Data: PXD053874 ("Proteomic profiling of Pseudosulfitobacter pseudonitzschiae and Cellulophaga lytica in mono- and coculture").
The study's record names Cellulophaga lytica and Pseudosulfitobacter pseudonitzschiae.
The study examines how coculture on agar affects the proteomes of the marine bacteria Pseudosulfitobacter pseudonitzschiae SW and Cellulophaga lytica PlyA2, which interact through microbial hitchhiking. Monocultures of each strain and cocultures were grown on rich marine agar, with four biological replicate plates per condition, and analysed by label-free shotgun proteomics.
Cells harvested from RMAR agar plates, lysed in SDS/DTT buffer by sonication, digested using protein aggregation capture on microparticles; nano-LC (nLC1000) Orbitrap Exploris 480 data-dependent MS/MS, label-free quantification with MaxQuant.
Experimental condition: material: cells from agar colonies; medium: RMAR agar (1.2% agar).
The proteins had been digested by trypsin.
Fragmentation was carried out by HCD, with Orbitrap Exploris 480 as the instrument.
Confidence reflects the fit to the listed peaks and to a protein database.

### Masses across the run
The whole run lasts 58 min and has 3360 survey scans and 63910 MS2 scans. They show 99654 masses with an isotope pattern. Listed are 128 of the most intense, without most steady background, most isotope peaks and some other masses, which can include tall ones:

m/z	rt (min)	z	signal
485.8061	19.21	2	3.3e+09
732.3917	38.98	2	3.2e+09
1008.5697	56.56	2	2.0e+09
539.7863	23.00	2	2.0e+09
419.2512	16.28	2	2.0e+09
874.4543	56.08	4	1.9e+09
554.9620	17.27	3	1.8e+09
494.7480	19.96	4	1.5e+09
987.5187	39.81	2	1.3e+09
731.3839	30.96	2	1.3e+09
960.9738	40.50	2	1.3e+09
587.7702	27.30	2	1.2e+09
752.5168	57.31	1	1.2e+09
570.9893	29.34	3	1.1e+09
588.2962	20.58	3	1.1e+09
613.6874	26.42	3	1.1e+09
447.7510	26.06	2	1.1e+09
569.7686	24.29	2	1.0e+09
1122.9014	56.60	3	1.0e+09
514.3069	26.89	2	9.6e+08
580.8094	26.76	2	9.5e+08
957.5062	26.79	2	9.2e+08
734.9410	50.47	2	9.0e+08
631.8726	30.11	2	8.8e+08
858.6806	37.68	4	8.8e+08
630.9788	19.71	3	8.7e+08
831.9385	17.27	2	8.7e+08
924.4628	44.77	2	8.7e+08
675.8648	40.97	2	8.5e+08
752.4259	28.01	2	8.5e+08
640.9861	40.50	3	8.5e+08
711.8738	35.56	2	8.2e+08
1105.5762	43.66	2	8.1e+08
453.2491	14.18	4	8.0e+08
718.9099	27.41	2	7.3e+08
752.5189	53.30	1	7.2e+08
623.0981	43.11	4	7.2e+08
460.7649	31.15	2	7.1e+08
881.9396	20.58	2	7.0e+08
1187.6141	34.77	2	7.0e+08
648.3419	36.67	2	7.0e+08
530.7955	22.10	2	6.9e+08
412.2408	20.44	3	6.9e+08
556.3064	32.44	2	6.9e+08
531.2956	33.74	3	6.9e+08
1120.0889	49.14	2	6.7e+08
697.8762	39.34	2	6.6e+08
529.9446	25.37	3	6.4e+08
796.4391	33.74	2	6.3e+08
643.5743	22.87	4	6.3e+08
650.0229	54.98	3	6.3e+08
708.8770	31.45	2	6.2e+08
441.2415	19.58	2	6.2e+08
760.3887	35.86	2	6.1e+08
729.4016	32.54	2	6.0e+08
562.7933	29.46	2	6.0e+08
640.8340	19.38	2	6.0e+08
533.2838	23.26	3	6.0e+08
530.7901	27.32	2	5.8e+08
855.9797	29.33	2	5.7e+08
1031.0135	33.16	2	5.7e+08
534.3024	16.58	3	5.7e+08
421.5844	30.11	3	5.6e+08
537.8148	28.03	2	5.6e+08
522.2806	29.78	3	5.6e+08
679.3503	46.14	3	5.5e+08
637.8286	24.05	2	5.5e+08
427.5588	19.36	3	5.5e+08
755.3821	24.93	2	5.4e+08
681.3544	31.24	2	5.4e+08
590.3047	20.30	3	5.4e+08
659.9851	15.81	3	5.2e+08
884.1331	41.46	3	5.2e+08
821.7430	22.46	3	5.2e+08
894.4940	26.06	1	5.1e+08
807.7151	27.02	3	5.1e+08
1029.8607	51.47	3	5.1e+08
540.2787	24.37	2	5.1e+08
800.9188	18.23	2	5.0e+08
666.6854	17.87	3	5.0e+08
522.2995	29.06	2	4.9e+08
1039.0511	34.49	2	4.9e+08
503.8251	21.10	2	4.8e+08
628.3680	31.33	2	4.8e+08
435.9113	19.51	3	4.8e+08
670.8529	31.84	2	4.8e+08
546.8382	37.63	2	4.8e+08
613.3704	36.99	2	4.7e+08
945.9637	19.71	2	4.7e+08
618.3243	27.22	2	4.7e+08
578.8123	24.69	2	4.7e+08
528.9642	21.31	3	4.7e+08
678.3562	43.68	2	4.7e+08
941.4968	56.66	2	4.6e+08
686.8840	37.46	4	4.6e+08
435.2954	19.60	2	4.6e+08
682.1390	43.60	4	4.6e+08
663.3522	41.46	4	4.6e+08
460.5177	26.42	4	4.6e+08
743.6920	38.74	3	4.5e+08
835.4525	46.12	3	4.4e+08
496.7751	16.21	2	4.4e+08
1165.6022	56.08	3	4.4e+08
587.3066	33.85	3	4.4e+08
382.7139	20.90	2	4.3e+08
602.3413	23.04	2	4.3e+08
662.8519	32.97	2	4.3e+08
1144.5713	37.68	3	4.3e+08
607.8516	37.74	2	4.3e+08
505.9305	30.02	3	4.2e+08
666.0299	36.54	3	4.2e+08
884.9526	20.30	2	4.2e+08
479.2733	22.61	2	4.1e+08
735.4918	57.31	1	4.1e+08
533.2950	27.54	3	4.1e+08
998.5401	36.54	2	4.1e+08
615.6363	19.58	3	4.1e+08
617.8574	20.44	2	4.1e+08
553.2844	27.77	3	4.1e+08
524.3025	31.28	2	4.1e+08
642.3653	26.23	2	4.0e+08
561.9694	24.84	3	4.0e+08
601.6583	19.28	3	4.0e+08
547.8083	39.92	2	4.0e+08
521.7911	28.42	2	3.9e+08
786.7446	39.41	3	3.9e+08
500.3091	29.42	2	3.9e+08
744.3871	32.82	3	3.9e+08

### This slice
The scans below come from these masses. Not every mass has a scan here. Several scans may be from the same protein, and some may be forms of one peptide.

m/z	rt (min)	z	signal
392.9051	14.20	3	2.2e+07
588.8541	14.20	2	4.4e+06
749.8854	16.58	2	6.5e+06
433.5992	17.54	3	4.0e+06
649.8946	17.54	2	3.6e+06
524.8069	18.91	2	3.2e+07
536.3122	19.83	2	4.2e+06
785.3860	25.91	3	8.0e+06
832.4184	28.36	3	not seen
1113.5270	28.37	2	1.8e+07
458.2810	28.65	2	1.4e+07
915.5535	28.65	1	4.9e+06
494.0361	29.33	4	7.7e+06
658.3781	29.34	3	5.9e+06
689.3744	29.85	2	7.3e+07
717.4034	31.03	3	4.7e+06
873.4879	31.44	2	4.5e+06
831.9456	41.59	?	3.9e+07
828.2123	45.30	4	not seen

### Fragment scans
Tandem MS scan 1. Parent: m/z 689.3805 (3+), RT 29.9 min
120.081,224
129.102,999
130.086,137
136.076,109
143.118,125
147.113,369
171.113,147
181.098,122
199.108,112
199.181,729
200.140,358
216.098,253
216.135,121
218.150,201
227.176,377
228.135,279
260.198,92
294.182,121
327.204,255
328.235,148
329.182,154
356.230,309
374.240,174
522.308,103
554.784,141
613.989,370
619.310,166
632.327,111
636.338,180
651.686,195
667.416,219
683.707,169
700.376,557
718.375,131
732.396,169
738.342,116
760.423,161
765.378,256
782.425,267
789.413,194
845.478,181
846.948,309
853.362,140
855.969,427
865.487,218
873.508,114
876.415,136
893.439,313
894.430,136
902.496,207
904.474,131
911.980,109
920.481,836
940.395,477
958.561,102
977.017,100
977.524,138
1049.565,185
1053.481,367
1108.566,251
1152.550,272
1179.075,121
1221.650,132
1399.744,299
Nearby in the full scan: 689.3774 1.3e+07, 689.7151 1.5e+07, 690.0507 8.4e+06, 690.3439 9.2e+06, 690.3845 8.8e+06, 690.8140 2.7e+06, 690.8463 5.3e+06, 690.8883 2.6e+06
What each peak is:
147.113	y(1) +K
260.198	y(2) +I
636.338	y(5) +FDN
765.378	y(6) +E
893.439	y(7) +Q
1108.566	y(9) +SK
554.784	y(9)^2+
1221.650	y(10) +I
718.375	y(12)^2+ +DV
782.425	y(13)^2+ +K
920.481	y(15)^2+ +FE
613.989	y(15)^3+
977.017	y(16)^2+ +L
651.686	y(16)^3+
227.176	b(2) +LL
374.240	b(3) +F
845.478	b(7)
958.561	b(8) +I
846.948	b(14)^2+
129.102	y(1)-18
130.086	y(1)-17
619.310	y(5)-17
876.415	y(7)-17
356.230	b(3)-18
199.181	a(2)
683.707	precursor-17^3+
216.135	int. SK
228.135	int. NI
120.081	immonium F
977.524	y(16)^2+ 13C
Possible peptides:
1. LLFEKDVISKQEFDNIK, 0.99
Likely also present: KAGVPTIPGSDGLLKDVAEAK (3+, m/z 689.39): b(2) 200.140, y(2) 218.150, y(6) 632.327, b(7) 667.416, y(7) 760.423, y(8) 873.508, y(14) 1399.744

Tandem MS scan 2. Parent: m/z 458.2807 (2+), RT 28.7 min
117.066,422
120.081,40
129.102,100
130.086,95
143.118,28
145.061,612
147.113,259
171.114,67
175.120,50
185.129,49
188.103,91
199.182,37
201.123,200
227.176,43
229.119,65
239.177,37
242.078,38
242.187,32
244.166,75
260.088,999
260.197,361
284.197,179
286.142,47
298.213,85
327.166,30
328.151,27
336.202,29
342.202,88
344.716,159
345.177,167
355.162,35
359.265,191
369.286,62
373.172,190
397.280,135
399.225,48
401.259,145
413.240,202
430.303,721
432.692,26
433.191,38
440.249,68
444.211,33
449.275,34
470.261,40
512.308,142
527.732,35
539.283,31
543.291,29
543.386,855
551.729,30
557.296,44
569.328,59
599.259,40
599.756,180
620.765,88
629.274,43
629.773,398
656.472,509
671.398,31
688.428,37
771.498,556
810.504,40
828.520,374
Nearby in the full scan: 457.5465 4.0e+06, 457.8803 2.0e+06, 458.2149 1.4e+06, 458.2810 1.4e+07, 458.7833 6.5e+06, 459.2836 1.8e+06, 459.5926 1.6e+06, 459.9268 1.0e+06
What each peak is:
147.113	y(1) +K
260.197	y(2) +I
359.265	y(3) +V
430.303	y(4) +A
543.386	y(5) +I
656.472	y(6) +L
771.498	y(7) +D
828.520	y(8) +G
145.061	b(2) +SG
260.088	b(3) +D
373.172	b(4) +L
557.296	b(6) +IA
129.102	y(1)-18
130.086	y(1)-17
242.187	y(2)-18
810.504	y(8)-18
242.078	b(3)-18
355.162	b(4)-18
539.283	b(6)-18
117.066	a(2)
345.177	a(4)
449.275	precursor-18^2+
143.118	int. AV-28
171.114	int. AV
185.129	int. IA
199.182	int. LI-28
201.123	int. DL-28
227.176	int. LI
229.119	int. DL
284.197	int. IAV
286.142	int. GDL
298.213	int. LIA
342.202	int. DLI
397.280	int. LIAV
399.225	int. GDLI
413.240	int. DLIA
Possible peptides:
1. SGDLIAVIK, 0.99

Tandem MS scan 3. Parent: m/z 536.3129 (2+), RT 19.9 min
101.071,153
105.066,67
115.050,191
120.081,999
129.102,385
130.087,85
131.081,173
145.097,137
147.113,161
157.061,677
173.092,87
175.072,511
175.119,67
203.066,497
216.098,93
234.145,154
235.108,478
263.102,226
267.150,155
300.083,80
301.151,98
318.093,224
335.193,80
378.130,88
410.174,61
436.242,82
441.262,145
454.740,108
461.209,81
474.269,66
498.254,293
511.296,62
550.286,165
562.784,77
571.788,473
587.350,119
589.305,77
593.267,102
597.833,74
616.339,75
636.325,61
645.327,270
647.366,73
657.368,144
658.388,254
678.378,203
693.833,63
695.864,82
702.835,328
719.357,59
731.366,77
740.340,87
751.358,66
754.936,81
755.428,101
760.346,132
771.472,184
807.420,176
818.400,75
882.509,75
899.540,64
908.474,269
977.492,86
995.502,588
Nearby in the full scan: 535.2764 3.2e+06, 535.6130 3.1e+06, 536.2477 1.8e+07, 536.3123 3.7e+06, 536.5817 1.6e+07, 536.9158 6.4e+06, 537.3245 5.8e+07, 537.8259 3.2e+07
What each peak is:
147.113	y(1) +K
474.269	y(4) +NNV
587.350	y(5) +L
658.388	y(6) +A
771.472	y(7) +L
173.092	b(2) +TA
301.151	b(3) +Q
129.102	y(1)-18
130.087	y(1)-17
882.509	y(8)-17
145.097	a(2)
101.071	immonium Q
Possible peptides:
1. TAQLALNNVK, 0.90
Likely also present: SDDFFSTEKNTTSK (3+, m/z 536.25): b(2) 203.066, y(2) 234.145, b(3) 318.093, y(3) 335.193, y(4) 436.242, y(5) 550.286, y(6) 678.378, y(7) 807.420, y(8) 908.474, y(9) 995.502

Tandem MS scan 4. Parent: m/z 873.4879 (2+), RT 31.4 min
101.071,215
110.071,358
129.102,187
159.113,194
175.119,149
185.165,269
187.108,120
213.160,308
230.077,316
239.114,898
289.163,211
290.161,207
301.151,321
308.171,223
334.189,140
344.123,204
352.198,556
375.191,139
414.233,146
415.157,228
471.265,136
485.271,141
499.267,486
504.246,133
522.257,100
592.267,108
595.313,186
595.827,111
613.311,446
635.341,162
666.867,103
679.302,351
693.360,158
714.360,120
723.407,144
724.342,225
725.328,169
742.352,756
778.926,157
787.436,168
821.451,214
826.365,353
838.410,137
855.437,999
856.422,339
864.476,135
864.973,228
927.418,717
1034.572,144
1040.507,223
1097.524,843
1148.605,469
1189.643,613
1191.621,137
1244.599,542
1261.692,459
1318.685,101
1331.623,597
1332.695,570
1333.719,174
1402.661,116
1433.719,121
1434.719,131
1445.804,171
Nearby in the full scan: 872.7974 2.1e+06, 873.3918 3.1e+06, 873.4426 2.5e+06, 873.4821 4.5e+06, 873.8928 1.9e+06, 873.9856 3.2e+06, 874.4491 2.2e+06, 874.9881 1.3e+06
Against scan 3, this peptide measures about 674.35 Da heavier. Recurring here: scan 3's b(3). Moved by the same mass: that scan's y(1) to 821.451 (y(6) here), y(4) to 1148.605 (y(9) here), y(5) to 1261.692 (y(10) here), y(7) to 1445.804 (y(12) here).
What each peak is:
175.119	y(1) +R
693.360	y(5)
821.451	y(6) +K
1034.572	y(8) +NV
1148.605	y(9) +N
1261.692	y(10) +L
666.867	y(11)^2+ +A
1445.804	y(12) +L
723.407	y(12)^2+
787.436	y(13)^2+ +Q
301.151	b(3) +TAQ
414.233	b(4) +L
485.271	b(5) +A
778.926	y(13)-17^2+
864.476	precursor-18^2+
864.973	precursor-17^2+
101.071	immonium Q
Possible peptides:
1. TAQLALNNVKLEFER, 0.90

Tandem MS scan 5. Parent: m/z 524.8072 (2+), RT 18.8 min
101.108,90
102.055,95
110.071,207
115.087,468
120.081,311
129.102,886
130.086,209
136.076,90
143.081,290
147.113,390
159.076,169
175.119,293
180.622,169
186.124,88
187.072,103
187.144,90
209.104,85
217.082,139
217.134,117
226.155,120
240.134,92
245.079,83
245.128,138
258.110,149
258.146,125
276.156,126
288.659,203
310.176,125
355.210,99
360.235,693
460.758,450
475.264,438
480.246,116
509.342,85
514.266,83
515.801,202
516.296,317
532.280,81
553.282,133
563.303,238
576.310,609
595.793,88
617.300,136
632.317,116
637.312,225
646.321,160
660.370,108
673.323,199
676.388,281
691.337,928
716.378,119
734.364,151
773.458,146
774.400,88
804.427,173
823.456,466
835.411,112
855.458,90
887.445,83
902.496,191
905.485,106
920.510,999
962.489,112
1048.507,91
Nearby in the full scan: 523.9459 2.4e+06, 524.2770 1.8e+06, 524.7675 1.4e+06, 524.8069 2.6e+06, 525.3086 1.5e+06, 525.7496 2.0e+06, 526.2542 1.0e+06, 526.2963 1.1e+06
What each peak is:
147.113	y(1) +K
276.156	y(2) +E
563.303	y(5) +SSI
676.388	y(6) +I
823.456	y(7) +F
920.510	y(8) +P
460.758	y(8)^2+
226.155	b(2) +KP
660.370	b(6)
773.458	b(7) +I
902.496	b(8) +E
129.102	y(1)-18
130.086	y(1)-17
258.146	y(2)-18
355.210	b(3)-18
101.108	a(1)
515.801	precursor-18^2+
516.296	precursor-17^2+
532.280	int. PFISS
102.055	immonium E
120.081	immonium F
Possible peptides:
1. KPFISSIEK, 0.99

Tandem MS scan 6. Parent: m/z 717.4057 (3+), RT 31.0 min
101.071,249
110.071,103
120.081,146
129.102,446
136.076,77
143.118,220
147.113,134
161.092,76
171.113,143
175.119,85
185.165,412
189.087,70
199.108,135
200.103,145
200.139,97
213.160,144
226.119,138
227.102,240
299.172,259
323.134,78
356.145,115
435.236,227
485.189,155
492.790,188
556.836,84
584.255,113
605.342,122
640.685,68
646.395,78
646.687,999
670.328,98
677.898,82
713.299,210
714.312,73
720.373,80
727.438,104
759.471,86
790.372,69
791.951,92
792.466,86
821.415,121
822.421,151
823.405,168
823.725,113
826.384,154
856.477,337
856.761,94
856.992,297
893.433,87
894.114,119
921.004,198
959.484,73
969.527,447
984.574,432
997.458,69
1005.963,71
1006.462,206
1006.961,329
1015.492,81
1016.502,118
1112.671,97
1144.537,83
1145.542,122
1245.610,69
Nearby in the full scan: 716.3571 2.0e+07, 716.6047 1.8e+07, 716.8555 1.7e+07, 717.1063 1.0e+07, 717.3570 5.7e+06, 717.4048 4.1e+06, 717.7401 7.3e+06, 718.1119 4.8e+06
What each peak is:
147.113	y(1) +K
759.471	y(7)
984.574	y(9) +PQ
492.790	y(9)^2+
1112.671	y(10) +K
556.836	y(10)^2+
677.898	y(12)^2+ +EI
727.438	y(13)^2+ +V
791.951	y(14)^2+ +E
856.477	y(15)^2+ +E
921.004	y(16)^2+ +E
969.527	y(17)^2+ +P
646.687	y(17)^3+
213.160	b(2) +LV
129.102	y(1)-18
185.165	a(2)
356.145	int. PEE
485.189	int. PEEE
584.255	int. PEEEV
713.299	int. PEEEVE
101.071	immonium Q
Possible peptides:
1. LVPEEEVEIKPQISGIIEK, 0.99
Likely also present: VAQVVNNKPDFEFMVEGHTDAVPYR (4+, m/z 716.35): b(2) 171.113, y(1) 175.119, b(3) 299.172, y(3) 435.236, y(5) 605.342, y(6) 720.373, y(7) 821.415, y(9) 1015.492, y(10) 1144.537

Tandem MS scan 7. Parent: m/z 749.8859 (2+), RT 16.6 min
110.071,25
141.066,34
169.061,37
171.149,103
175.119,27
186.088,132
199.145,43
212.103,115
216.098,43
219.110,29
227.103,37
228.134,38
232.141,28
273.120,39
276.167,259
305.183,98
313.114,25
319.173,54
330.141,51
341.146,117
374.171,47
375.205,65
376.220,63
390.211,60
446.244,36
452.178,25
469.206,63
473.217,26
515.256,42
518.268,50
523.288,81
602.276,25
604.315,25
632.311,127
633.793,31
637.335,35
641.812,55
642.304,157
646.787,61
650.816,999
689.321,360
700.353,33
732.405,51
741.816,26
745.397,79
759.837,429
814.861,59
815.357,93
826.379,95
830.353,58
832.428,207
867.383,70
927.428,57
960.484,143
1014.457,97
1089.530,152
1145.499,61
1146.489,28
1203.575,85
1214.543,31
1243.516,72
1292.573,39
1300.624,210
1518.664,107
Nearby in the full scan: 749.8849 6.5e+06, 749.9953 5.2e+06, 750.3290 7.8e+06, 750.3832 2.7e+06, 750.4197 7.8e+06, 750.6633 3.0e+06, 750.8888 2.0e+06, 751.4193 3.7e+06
What each peak is:
175.119	y(1) +R
232.141	y(2) +G
319.173	y(3) +S
390.211	y(4) +A
518.268	y(5) +Q
632.311	y(6) +N
745.397	y(7) +L
832.428	y(8) +S
960.484	y(9) +Q
1089.530	y(10) +E
1203.575	y(11) +N
1300.624	y(12) +P
650.816	y(12)^2+
700.353	y(13)^2+ +V
199.145	b(2) +VV
641.812	y(12)-18^2+
642.304	y(12)-17^2+
171.149	a(2)
212.103	int. PN
216.098	int. QS
228.134	int. LN
341.146	int. PNE
469.206	int. PNEQ
Possible peptides:
1. VVPNEQSLNQASGR, 0.99
Likely also present: ANSGGQSQPEFMSTHPSNDTR (3+, m/z 750.00): b(2) 186.088, b(3) 273.120, y(2) 276.167, b(4) 330.141, y(6) 689.321, y(7) 826.379, y(8) 927.428, y(9) 1014.457, y(10) 1145.499, y(11) 1292.573, y(13) 1518.664

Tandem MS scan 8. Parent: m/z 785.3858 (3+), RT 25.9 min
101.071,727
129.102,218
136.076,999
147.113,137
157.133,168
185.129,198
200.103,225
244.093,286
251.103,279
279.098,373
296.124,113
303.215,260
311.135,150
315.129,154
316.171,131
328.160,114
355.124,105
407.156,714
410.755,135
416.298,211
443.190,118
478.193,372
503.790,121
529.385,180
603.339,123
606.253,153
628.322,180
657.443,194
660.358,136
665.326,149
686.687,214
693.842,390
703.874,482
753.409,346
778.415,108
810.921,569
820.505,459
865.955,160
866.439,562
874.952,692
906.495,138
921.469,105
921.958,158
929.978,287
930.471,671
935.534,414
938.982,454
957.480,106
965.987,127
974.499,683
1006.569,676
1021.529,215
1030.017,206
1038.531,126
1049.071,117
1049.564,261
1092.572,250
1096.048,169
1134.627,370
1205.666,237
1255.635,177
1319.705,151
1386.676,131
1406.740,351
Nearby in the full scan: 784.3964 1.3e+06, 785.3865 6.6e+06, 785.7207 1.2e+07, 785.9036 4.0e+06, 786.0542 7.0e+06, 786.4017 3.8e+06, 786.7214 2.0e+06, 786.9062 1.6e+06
What each peak is:
147.113	y(1) +K
303.215	y(2) +R
416.298	y(3) +I
529.385	y(4) +I
657.443	y(5) +Q
820.505	y(6) +Y
410.755	y(6)^2+
935.534	y(7) +D
1006.569	y(8) +A
503.790	y(8)^2+
1134.627	y(9) +Q
1205.666	y(10) +A
603.339	y(10)^2+
1319.705	y(11) +N
660.358	y(11)^2+
1406.740	y(12) +S
703.874	y(12)^2+
753.409	y(13)^2+ +V
810.921	y(14)^2+ +D
874.952	y(15)^2+ +Q
938.982	y(16)^2+ +Q
974.499	y(17)^2+ +A
1038.531	y(18)^2+ +Q
1096.048	y(19)^2+ +D
279.098	b(2) +YD
407.156	b(3) +Q
478.193	b(4) +A
606.253	b(5) +Q
129.102	y(1)-18
866.439	y(15)-17^2+
929.978	y(16)-18^2+
930.471	y(16)-17^2+
965.987	y(17)-17^2+
1030.017	y(18)-17^2+
251.103	a(2)
200.103	int. QA
244.093	int. DQ
315.129	int. DQA
328.160	int. QAQ
443.190	int. DQAQ
101.071	immonium Q
136.076	immonium Y
Possible peptides:
1. YDQAQQDVSNAQADYQIIRK, 0.99

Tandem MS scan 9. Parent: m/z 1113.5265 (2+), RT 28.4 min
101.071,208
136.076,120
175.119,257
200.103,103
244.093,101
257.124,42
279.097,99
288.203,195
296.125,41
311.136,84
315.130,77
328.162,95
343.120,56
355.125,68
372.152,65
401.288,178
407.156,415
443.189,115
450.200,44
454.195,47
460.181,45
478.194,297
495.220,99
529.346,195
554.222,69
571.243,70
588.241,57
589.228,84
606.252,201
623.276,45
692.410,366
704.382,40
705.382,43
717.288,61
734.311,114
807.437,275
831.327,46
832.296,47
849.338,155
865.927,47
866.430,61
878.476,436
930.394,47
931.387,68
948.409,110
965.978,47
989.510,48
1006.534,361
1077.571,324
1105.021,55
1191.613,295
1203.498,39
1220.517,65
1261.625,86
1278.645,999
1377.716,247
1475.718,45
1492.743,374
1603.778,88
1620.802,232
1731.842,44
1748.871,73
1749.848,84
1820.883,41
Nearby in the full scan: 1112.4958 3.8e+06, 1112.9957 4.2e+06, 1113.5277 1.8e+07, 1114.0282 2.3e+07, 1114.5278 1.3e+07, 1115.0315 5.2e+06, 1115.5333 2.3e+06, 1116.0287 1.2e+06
Compared with scan 8, this peptide measures about 128.10 Da lighter. The peaks in common include that scan's b(2), b(3), b(4) and b(5). Moved by the same mass: scan 8's y(2) to 175.119 (y(1) here), y(3) to 288.203 (y(2) here), y(4) to 401.288 (y(3) here), y(5) to 529.346 (y(4) here), y(6) to 692.410 (y(5) here).
What each peak is:
175.119	y(1) +R
288.203	y(2) +I
401.288	y(3) +I
529.346	y(4) +Q
692.410	y(5) +Y
807.437	y(6) +D
878.476	y(7) +A
1006.534	y(8) +Q
1077.571	y(9) +A
1191.613	y(10) +N
1278.645	y(11) +S
1377.716	y(12) +V
1492.743	y(13) +D
1620.802	y(14) +Q
1748.871	y(15) +Q
279.097	b(2) +YD
407.156	b(3) +Q
478.194	b(4) +A
606.252	b(5) +Q
734.311	b(6) +Q
849.338	b(7) +D
948.409	b(8) +V
1220.517	b(11) +SNA
989.510	y(8)-17
1261.625	y(11)-17
1475.718	y(13)-17
1603.778	y(14)-17
1731.842	y(15)-17
865.927	y(15)-18^2+
460.181	b(4)-18
588.241	b(5)-18
589.228	b(5)-17
717.288	b(6)-17
831.327	b(7)-18
930.394	b(8)-18
931.387	b(8)-17
1203.498	b(11)-17
450.200	a(4)
1105.021	precursor-17^2+
200.103	int. QA
244.093	int. DQ
257.124	int. QQ
315.130	int. DQA
328.162	int. QAQ
372.152	int. QQD
443.189	int. DQAQ
101.071	immonium Q
136.076	immonium Y
866.430	y(15)-18^2+ 13C
Possible peptides:
1. YDQAQQDVSNAQADYQIIR, 0.99

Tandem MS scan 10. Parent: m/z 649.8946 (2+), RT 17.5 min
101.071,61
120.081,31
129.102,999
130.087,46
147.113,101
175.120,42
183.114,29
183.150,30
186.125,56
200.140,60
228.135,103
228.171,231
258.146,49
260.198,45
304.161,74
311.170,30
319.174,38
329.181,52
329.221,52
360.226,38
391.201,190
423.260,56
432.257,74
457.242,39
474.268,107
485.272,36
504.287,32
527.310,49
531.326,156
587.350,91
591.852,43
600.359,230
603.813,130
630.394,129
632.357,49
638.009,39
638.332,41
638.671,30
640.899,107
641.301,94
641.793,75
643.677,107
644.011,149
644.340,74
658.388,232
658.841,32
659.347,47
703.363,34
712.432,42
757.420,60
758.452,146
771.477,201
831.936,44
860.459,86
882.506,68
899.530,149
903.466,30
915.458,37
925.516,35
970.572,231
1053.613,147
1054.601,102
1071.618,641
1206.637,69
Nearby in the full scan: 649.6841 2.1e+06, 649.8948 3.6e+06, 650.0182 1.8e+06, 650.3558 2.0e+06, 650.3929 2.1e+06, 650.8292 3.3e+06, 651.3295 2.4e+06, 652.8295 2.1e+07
Compared with scan 3, this peptide measures about 227.16 Da heavier. Shared peaks include that scan's y(1), y(4), y(5), y(6) and y(7).
What each peak is:
147.113	y(1) +K
360.226	y(3) +NV
474.268	y(4) +N
587.350	y(5) +L
658.388	y(6) +A
771.477	y(7) +L
899.530	y(8) +Q
970.572	y(9) +A
1071.618	y(10) +T
600.359	y(11)^2+ +K
228.171	b(2) +VK
329.221	b(3) +T
712.432	b(7)
1053.613	b(10) +LNN
527.310	b(10)^2+
129.102	y(1)-18
130.087	y(1)-17
457.242	y(4)-17
882.506	y(8)-17
1054.601	y(10)-17
591.852	y(11)-17^2+
640.899	precursor-18^2+
101.071	immonium Q
Possible peptides:
1. VKTAQLALNNVK, 0.99
Likely also present: QVKENFEEGKQVVISGR (3+, m/z 649.68): y(1) 175.120, b(2) 228.135, y(3) 319.174, y(4) 432.257, b(4) 485.272, y(5) 531.326, y(6) 630.394, y(7) 758.452

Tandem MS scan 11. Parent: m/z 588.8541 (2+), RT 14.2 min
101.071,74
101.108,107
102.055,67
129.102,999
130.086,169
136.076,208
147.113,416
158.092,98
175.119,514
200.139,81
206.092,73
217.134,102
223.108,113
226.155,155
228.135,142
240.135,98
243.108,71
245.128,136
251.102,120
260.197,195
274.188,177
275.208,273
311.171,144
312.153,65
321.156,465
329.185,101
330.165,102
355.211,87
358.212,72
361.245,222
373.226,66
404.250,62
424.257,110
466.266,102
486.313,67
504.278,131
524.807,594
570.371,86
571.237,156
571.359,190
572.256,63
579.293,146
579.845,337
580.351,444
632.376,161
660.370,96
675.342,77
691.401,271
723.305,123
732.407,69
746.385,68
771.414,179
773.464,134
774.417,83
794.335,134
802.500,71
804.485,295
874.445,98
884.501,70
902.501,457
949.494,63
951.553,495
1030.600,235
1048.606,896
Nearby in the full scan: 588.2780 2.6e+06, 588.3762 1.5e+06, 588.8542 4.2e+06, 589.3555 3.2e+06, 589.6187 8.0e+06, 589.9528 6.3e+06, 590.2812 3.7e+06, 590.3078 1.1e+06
Compared with scan 5, this peptide measures about 128.09 Da heavier. The peaks in common include scan 5's b(2), b(6), b(7), b(8) and y(1). Shifted by that mass: scan 5's y(2) to 404.250 (y(3) here), y(5) to 691.401 (y(6) here), y(6) to 804.485 (y(7) here), y(7) to 951.553 (y(8) here), y(8) to 1048.606 (y(9) here).
What each peak is:
147.113	y(1) +K
275.208	y(2) +K
404.250	y(3) +E
691.401	y(6) +SSI
804.485	y(7) +I
951.553	y(8) +F
1048.606	y(9) +P
524.807	y(9)^2+
226.155	b(2) +KP
373.226	b(3) +F
486.313	b(4) +I
660.370	b(6) +SS
773.464	b(7) +I
902.501	b(8) +E
1030.600	b(9) +K
129.102	y(1)-18
130.086	y(1)-17
355.211	b(3)-18
101.108	a(1)
632.376	a(6)
579.845	precursor-18^2+
217.134	int. PF-28
245.128	int. PF
312.153	int. SIE-18
330.165	int. SIE
358.212	int. PFI
102.055	immonium E
580.351	precursor-18^2+ 13C
Possible peptides:
1. KPFISSIEKK, 0.99

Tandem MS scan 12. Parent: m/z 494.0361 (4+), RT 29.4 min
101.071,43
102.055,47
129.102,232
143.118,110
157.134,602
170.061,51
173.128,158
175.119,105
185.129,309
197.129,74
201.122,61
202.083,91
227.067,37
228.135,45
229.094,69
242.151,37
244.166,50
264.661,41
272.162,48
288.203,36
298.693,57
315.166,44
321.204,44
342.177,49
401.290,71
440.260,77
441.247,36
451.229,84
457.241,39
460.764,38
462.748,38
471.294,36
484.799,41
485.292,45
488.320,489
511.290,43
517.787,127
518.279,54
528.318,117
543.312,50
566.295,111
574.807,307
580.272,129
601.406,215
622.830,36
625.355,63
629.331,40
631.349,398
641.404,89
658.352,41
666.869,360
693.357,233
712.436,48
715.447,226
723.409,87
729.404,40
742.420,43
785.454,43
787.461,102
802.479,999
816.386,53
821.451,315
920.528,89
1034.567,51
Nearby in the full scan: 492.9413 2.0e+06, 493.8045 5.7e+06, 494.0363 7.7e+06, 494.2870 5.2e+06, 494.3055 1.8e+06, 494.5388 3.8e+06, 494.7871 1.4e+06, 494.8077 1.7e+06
Against scan 4, this peptide measures about 227.15 Da heavier. Recurring here: scan 4's y(1), y(5), y(6), y(8), y(11)^2+ and y(12)^2+. Moved by the same mass: scan 4's b(3) to 528.318 (b(5) here), b(5) to 712.436 (b(7) here).
What each peak is:
175.119	y(1) +R
451.229	y(3) +FE
580.272	y(4) +E
693.357	y(5) +L
821.451	y(6) +K
920.528	y(7) +V
460.764	y(7)^2+
1034.567	y(8) +N
517.787	y(8)^2+
574.807	y(9)^2+ +N
631.349	y(10)^2+ +L
666.869	y(11)^2+ +A
723.409	y(12)^2+ +L
625.355	y(16)^3+
528.318	b(5)
264.661	b(5)^2+
641.404	b(6) +L
321.204	b(6)^2+
712.436	b(7) +A
566.295	y(9)-17^2+
622.830	y(10)-17^2+
658.352	y(11)-17^2+
511.290	b(5)-17
342.177	int. LNN
441.247	int. LNNV
101.071	immonium Q
102.055	immonium E
Possible peptides:
1. VKTAQLALNNVKLEFER, 0.99
Likely also present: ALSNISILR (2+, m/z 493.80): b(2) 185.129, b(3) 272.162, y(2) 288.203, y(3) 401.290, y(4) 488.320, y(5) 601.406, y(6) 715.447, y(7) 802.479

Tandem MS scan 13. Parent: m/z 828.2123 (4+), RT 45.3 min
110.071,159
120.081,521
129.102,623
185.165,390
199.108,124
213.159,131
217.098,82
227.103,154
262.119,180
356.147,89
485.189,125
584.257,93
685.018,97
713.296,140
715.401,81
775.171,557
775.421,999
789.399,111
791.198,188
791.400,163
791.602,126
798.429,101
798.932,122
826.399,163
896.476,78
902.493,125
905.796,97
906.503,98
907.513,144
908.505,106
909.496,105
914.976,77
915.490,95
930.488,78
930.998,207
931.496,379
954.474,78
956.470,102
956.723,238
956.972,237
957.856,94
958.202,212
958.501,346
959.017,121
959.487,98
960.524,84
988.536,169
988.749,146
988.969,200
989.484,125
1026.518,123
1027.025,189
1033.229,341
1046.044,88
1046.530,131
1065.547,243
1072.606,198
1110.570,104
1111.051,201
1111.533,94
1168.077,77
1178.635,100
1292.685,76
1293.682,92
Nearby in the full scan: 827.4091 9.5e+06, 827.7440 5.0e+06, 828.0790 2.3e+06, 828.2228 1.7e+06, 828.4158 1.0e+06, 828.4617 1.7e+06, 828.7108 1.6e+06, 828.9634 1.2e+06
Relative to scan 6, this peptide measures about 1159.62 Da heavier. The peaks in common include scan 6's b(2). Shifted by that mass, divided by the ion's charge: scan 6's y(9)^2+ to 1072.606 (y(19)^2+ here), y(17)^3+ to 1033.229 (y(27)^3+ here).
What each peak is:
789.399	y(7)
902.493	y(8) +L
1065.547	y(9) +Y
1178.635	y(10) +I
1072.606	y(19)^2+
715.401	y(19)^3+
957.856	y(25)^3+
1033.229	y(27)^3+ +PE
775.171	y(27)^4+
213.159	b(2) +LV
129.102	y(1)-18
185.165	a(2)
775.421	y(27)^4+ 13C
Possible peptides:
1. LVPEEEVEIKPQISGIIEKIYLEEGVEVK, 0.90

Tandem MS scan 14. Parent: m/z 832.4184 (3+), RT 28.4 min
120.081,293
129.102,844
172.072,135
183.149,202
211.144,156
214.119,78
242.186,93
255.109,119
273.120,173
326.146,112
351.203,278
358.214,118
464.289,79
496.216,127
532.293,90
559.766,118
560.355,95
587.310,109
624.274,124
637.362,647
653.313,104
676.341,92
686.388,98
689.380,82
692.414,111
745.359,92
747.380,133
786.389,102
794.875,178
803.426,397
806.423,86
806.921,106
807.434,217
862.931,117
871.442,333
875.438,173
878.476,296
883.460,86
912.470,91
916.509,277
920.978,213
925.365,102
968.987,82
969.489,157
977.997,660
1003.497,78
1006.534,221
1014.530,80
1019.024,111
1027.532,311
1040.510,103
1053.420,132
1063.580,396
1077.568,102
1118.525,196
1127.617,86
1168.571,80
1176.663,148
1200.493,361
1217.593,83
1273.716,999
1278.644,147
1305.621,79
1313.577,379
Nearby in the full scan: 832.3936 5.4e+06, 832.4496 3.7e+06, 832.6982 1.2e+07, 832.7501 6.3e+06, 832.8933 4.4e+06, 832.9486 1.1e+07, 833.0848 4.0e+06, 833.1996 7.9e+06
Against scan 9, this peptide measures about 269.19 Da heavier. The peaks in common include scan 9's y(5), y(6), y(7), y(8), y(9) and y(11). Shifted by that mass: that scan's b(3) to 676.341 (b(5) here), b(4) to 747.380 (b(6) here), b(5) to 875.438 (b(7) here), b(6) to 1003.497 (b(8) here), b(7) to 1118.525 (b(9) here).
What each peak is:
692.414	y(5)
807.434	y(6) +D
878.476	y(7) +A
1006.534	y(8) +Q
1077.568	y(9) +A
1278.644	y(11) +SN
676.341	b(5)
747.380	b(6) +A
875.438	b(7) +Q
1003.497	b(8) +Q
1118.525	b(9) +D
559.766	b(9)^2+
1217.593	b(10) +V
745.359	b(13)^2+ +SNA
587.310	y(10)-18^2+
Possible peptides:
1. LRYDQAQQDVSNAQADYQIIR, 0.99
Likely also present: GNTATNATKPAKVETGAEVNVPLFINEGDKIK (4+, m/z 832.45): b(2) 172.072, b(3) 273.120, y(6) 689.380, y(7) 803.426, y(8) 916.509, y(9) 1063.580, y(10) 1176.663, y(11) 1273.716

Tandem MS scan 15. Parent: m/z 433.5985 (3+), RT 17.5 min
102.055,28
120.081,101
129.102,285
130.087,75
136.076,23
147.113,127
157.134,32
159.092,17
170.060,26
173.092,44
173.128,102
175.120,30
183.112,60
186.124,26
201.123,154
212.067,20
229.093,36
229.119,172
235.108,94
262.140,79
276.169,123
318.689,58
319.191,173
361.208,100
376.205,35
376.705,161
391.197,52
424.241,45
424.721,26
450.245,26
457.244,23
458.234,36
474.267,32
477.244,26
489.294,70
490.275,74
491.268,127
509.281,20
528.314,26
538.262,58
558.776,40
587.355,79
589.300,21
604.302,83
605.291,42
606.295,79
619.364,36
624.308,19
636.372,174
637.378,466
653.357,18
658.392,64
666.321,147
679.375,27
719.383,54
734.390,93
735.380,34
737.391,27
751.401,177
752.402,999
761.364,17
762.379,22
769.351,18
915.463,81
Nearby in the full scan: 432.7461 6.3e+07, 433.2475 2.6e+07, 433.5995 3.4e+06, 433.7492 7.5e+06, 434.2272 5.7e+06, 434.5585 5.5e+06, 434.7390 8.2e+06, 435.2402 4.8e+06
The same neutral mass as scan 10, at another charge and at about the same time. Shared peaks include that scan's y(1), y(4), y(5) and y(6).
What each peak is:
147.113	y(1) +K
474.267	y(4) +NNV
587.355	y(5) +L
658.392	y(6) +A
528.314	b(5)
129.102	y(1)-18
130.087	y(1)-17
457.244	y(4)-17
Possible peptides:
1. VKTAQLALNNVK, 0.90

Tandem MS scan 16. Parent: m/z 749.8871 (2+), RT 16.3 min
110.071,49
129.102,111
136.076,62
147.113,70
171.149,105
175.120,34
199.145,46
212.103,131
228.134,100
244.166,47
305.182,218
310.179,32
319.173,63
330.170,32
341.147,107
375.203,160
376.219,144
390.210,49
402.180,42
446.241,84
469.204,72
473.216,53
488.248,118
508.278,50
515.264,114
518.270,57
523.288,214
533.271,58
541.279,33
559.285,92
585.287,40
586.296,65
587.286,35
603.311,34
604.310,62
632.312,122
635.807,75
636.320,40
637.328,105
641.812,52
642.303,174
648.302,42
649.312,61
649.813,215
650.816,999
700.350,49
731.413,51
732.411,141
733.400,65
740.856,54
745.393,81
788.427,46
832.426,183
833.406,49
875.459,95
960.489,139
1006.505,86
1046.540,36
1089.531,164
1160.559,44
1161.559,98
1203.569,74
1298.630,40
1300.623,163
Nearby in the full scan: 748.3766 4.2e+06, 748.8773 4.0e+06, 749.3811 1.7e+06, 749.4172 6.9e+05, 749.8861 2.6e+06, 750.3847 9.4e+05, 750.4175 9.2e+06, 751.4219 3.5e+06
The same precursor as scan 7 and at about the same time. Shared peaks include that scan's y(7), y(8), y(9), y(10), y(11), y(12), y(12)^2+ and y(13)^2+.
What each peak is:
175.120	y(1) +R
319.173	y(3) +SG
390.210	y(4) +A
518.270	y(5) +Q
632.312	y(6) +N
745.393	y(7) +L
832.426	y(8) +S
960.489	y(9) +Q
1089.531	y(10) +E
1203.569	y(11) +N
1300.623	y(12) +P
650.816	y(12)^2+
700.350	y(13)^2+ +V
199.145	b(2) +VV
641.812	y(12)-18^2+
642.303	y(12)-17^2+
171.149	a(2)
212.103	int. PN
228.134	int. LN
341.147	int. PNE
469.204	int. PNEQ
Possible peptides:
1. VVPNEQSLNQASGR, 0.99

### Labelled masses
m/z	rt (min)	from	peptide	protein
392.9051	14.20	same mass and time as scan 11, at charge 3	KPFISSIEKK	Efflux transporter, RND family, MFP subunit (F0RCL9)
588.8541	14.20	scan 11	KPFISSIEKK	Efflux transporter, RND family, MFP subunit (F0RCL9)
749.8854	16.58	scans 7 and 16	VVPNEQSLNQASGR	Efflux transporter, RND family, MFP subunit (F0RCL9)
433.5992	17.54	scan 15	VKTAQLALNNVK	Efflux transporter, RND family, MFP subunit (F0RCL9)
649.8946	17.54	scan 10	VKTAQLALNNVK	Efflux transporter, RND family, MFP subunit (F0RCL9)
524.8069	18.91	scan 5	KPFISSIEK	Efflux transporter, RND family, MFP subunit (F0RCL9)
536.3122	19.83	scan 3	TAQLALNNVK	Efflux transporter, RND family, MFP subunit (F0RCL9)
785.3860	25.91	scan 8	YDQAQQDVSNAQADYQIIRK	Efflux transporter, RND family, MFP subunit (F0RCL9)
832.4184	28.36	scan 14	LRYDQAQQDVSNAQADYQIIR	Efflux transporter, RND family, MFP subunit (F0RCL9)
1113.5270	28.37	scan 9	YDQAQQDVSNAQADYQIIR	Efflux transporter, RND family, MFP subunit (F0RCL9)
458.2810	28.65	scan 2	SGDLIAVIK	Efflux transporter, RND family, MFP subunit (F0RCL9)
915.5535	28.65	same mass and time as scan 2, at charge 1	SGDLIAVIK	Efflux transporter, RND family, MFP subunit (F0RCL9)
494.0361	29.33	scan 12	VKTAQLALNNVKLEFER	Efflux transporter, RND family, MFP subunit (F0RCL9)
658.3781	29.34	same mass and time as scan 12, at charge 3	VKTAQLALNNVKLEFER	Efflux transporter, RND family, MFP subunit (F0RCL9)
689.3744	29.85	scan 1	LLFEKDVISKQEFDNIK	Efflux transporter, RND family, MFP subunit (F0RCL9)
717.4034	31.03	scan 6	LVPEEEVEIKPQISGIIEK	Efflux transporter, RND family, MFP subunit (F0RCL9)
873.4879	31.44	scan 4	TAQLALNNVKLEFER	Efflux transporter, RND family, MFP subunit (F0RCL9)
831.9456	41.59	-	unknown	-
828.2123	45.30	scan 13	LVPEEEVEIKPQISGIIEKIYLEEGVEVK	Efflux transporter, RND family, MFP subunit (F0RCL9)

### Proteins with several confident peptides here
- Scans 1, 2, 3, 4, 5, 6, 7, 8, 9, 10, 11, 12, 13, 14, 15 and 16: 14 peptides of Efflux transporter, RND family, MFP subunit (Celly_1893, F0RCL9). These scans cover residues 39-48, 55-123 and 126-164 of its 378 residues.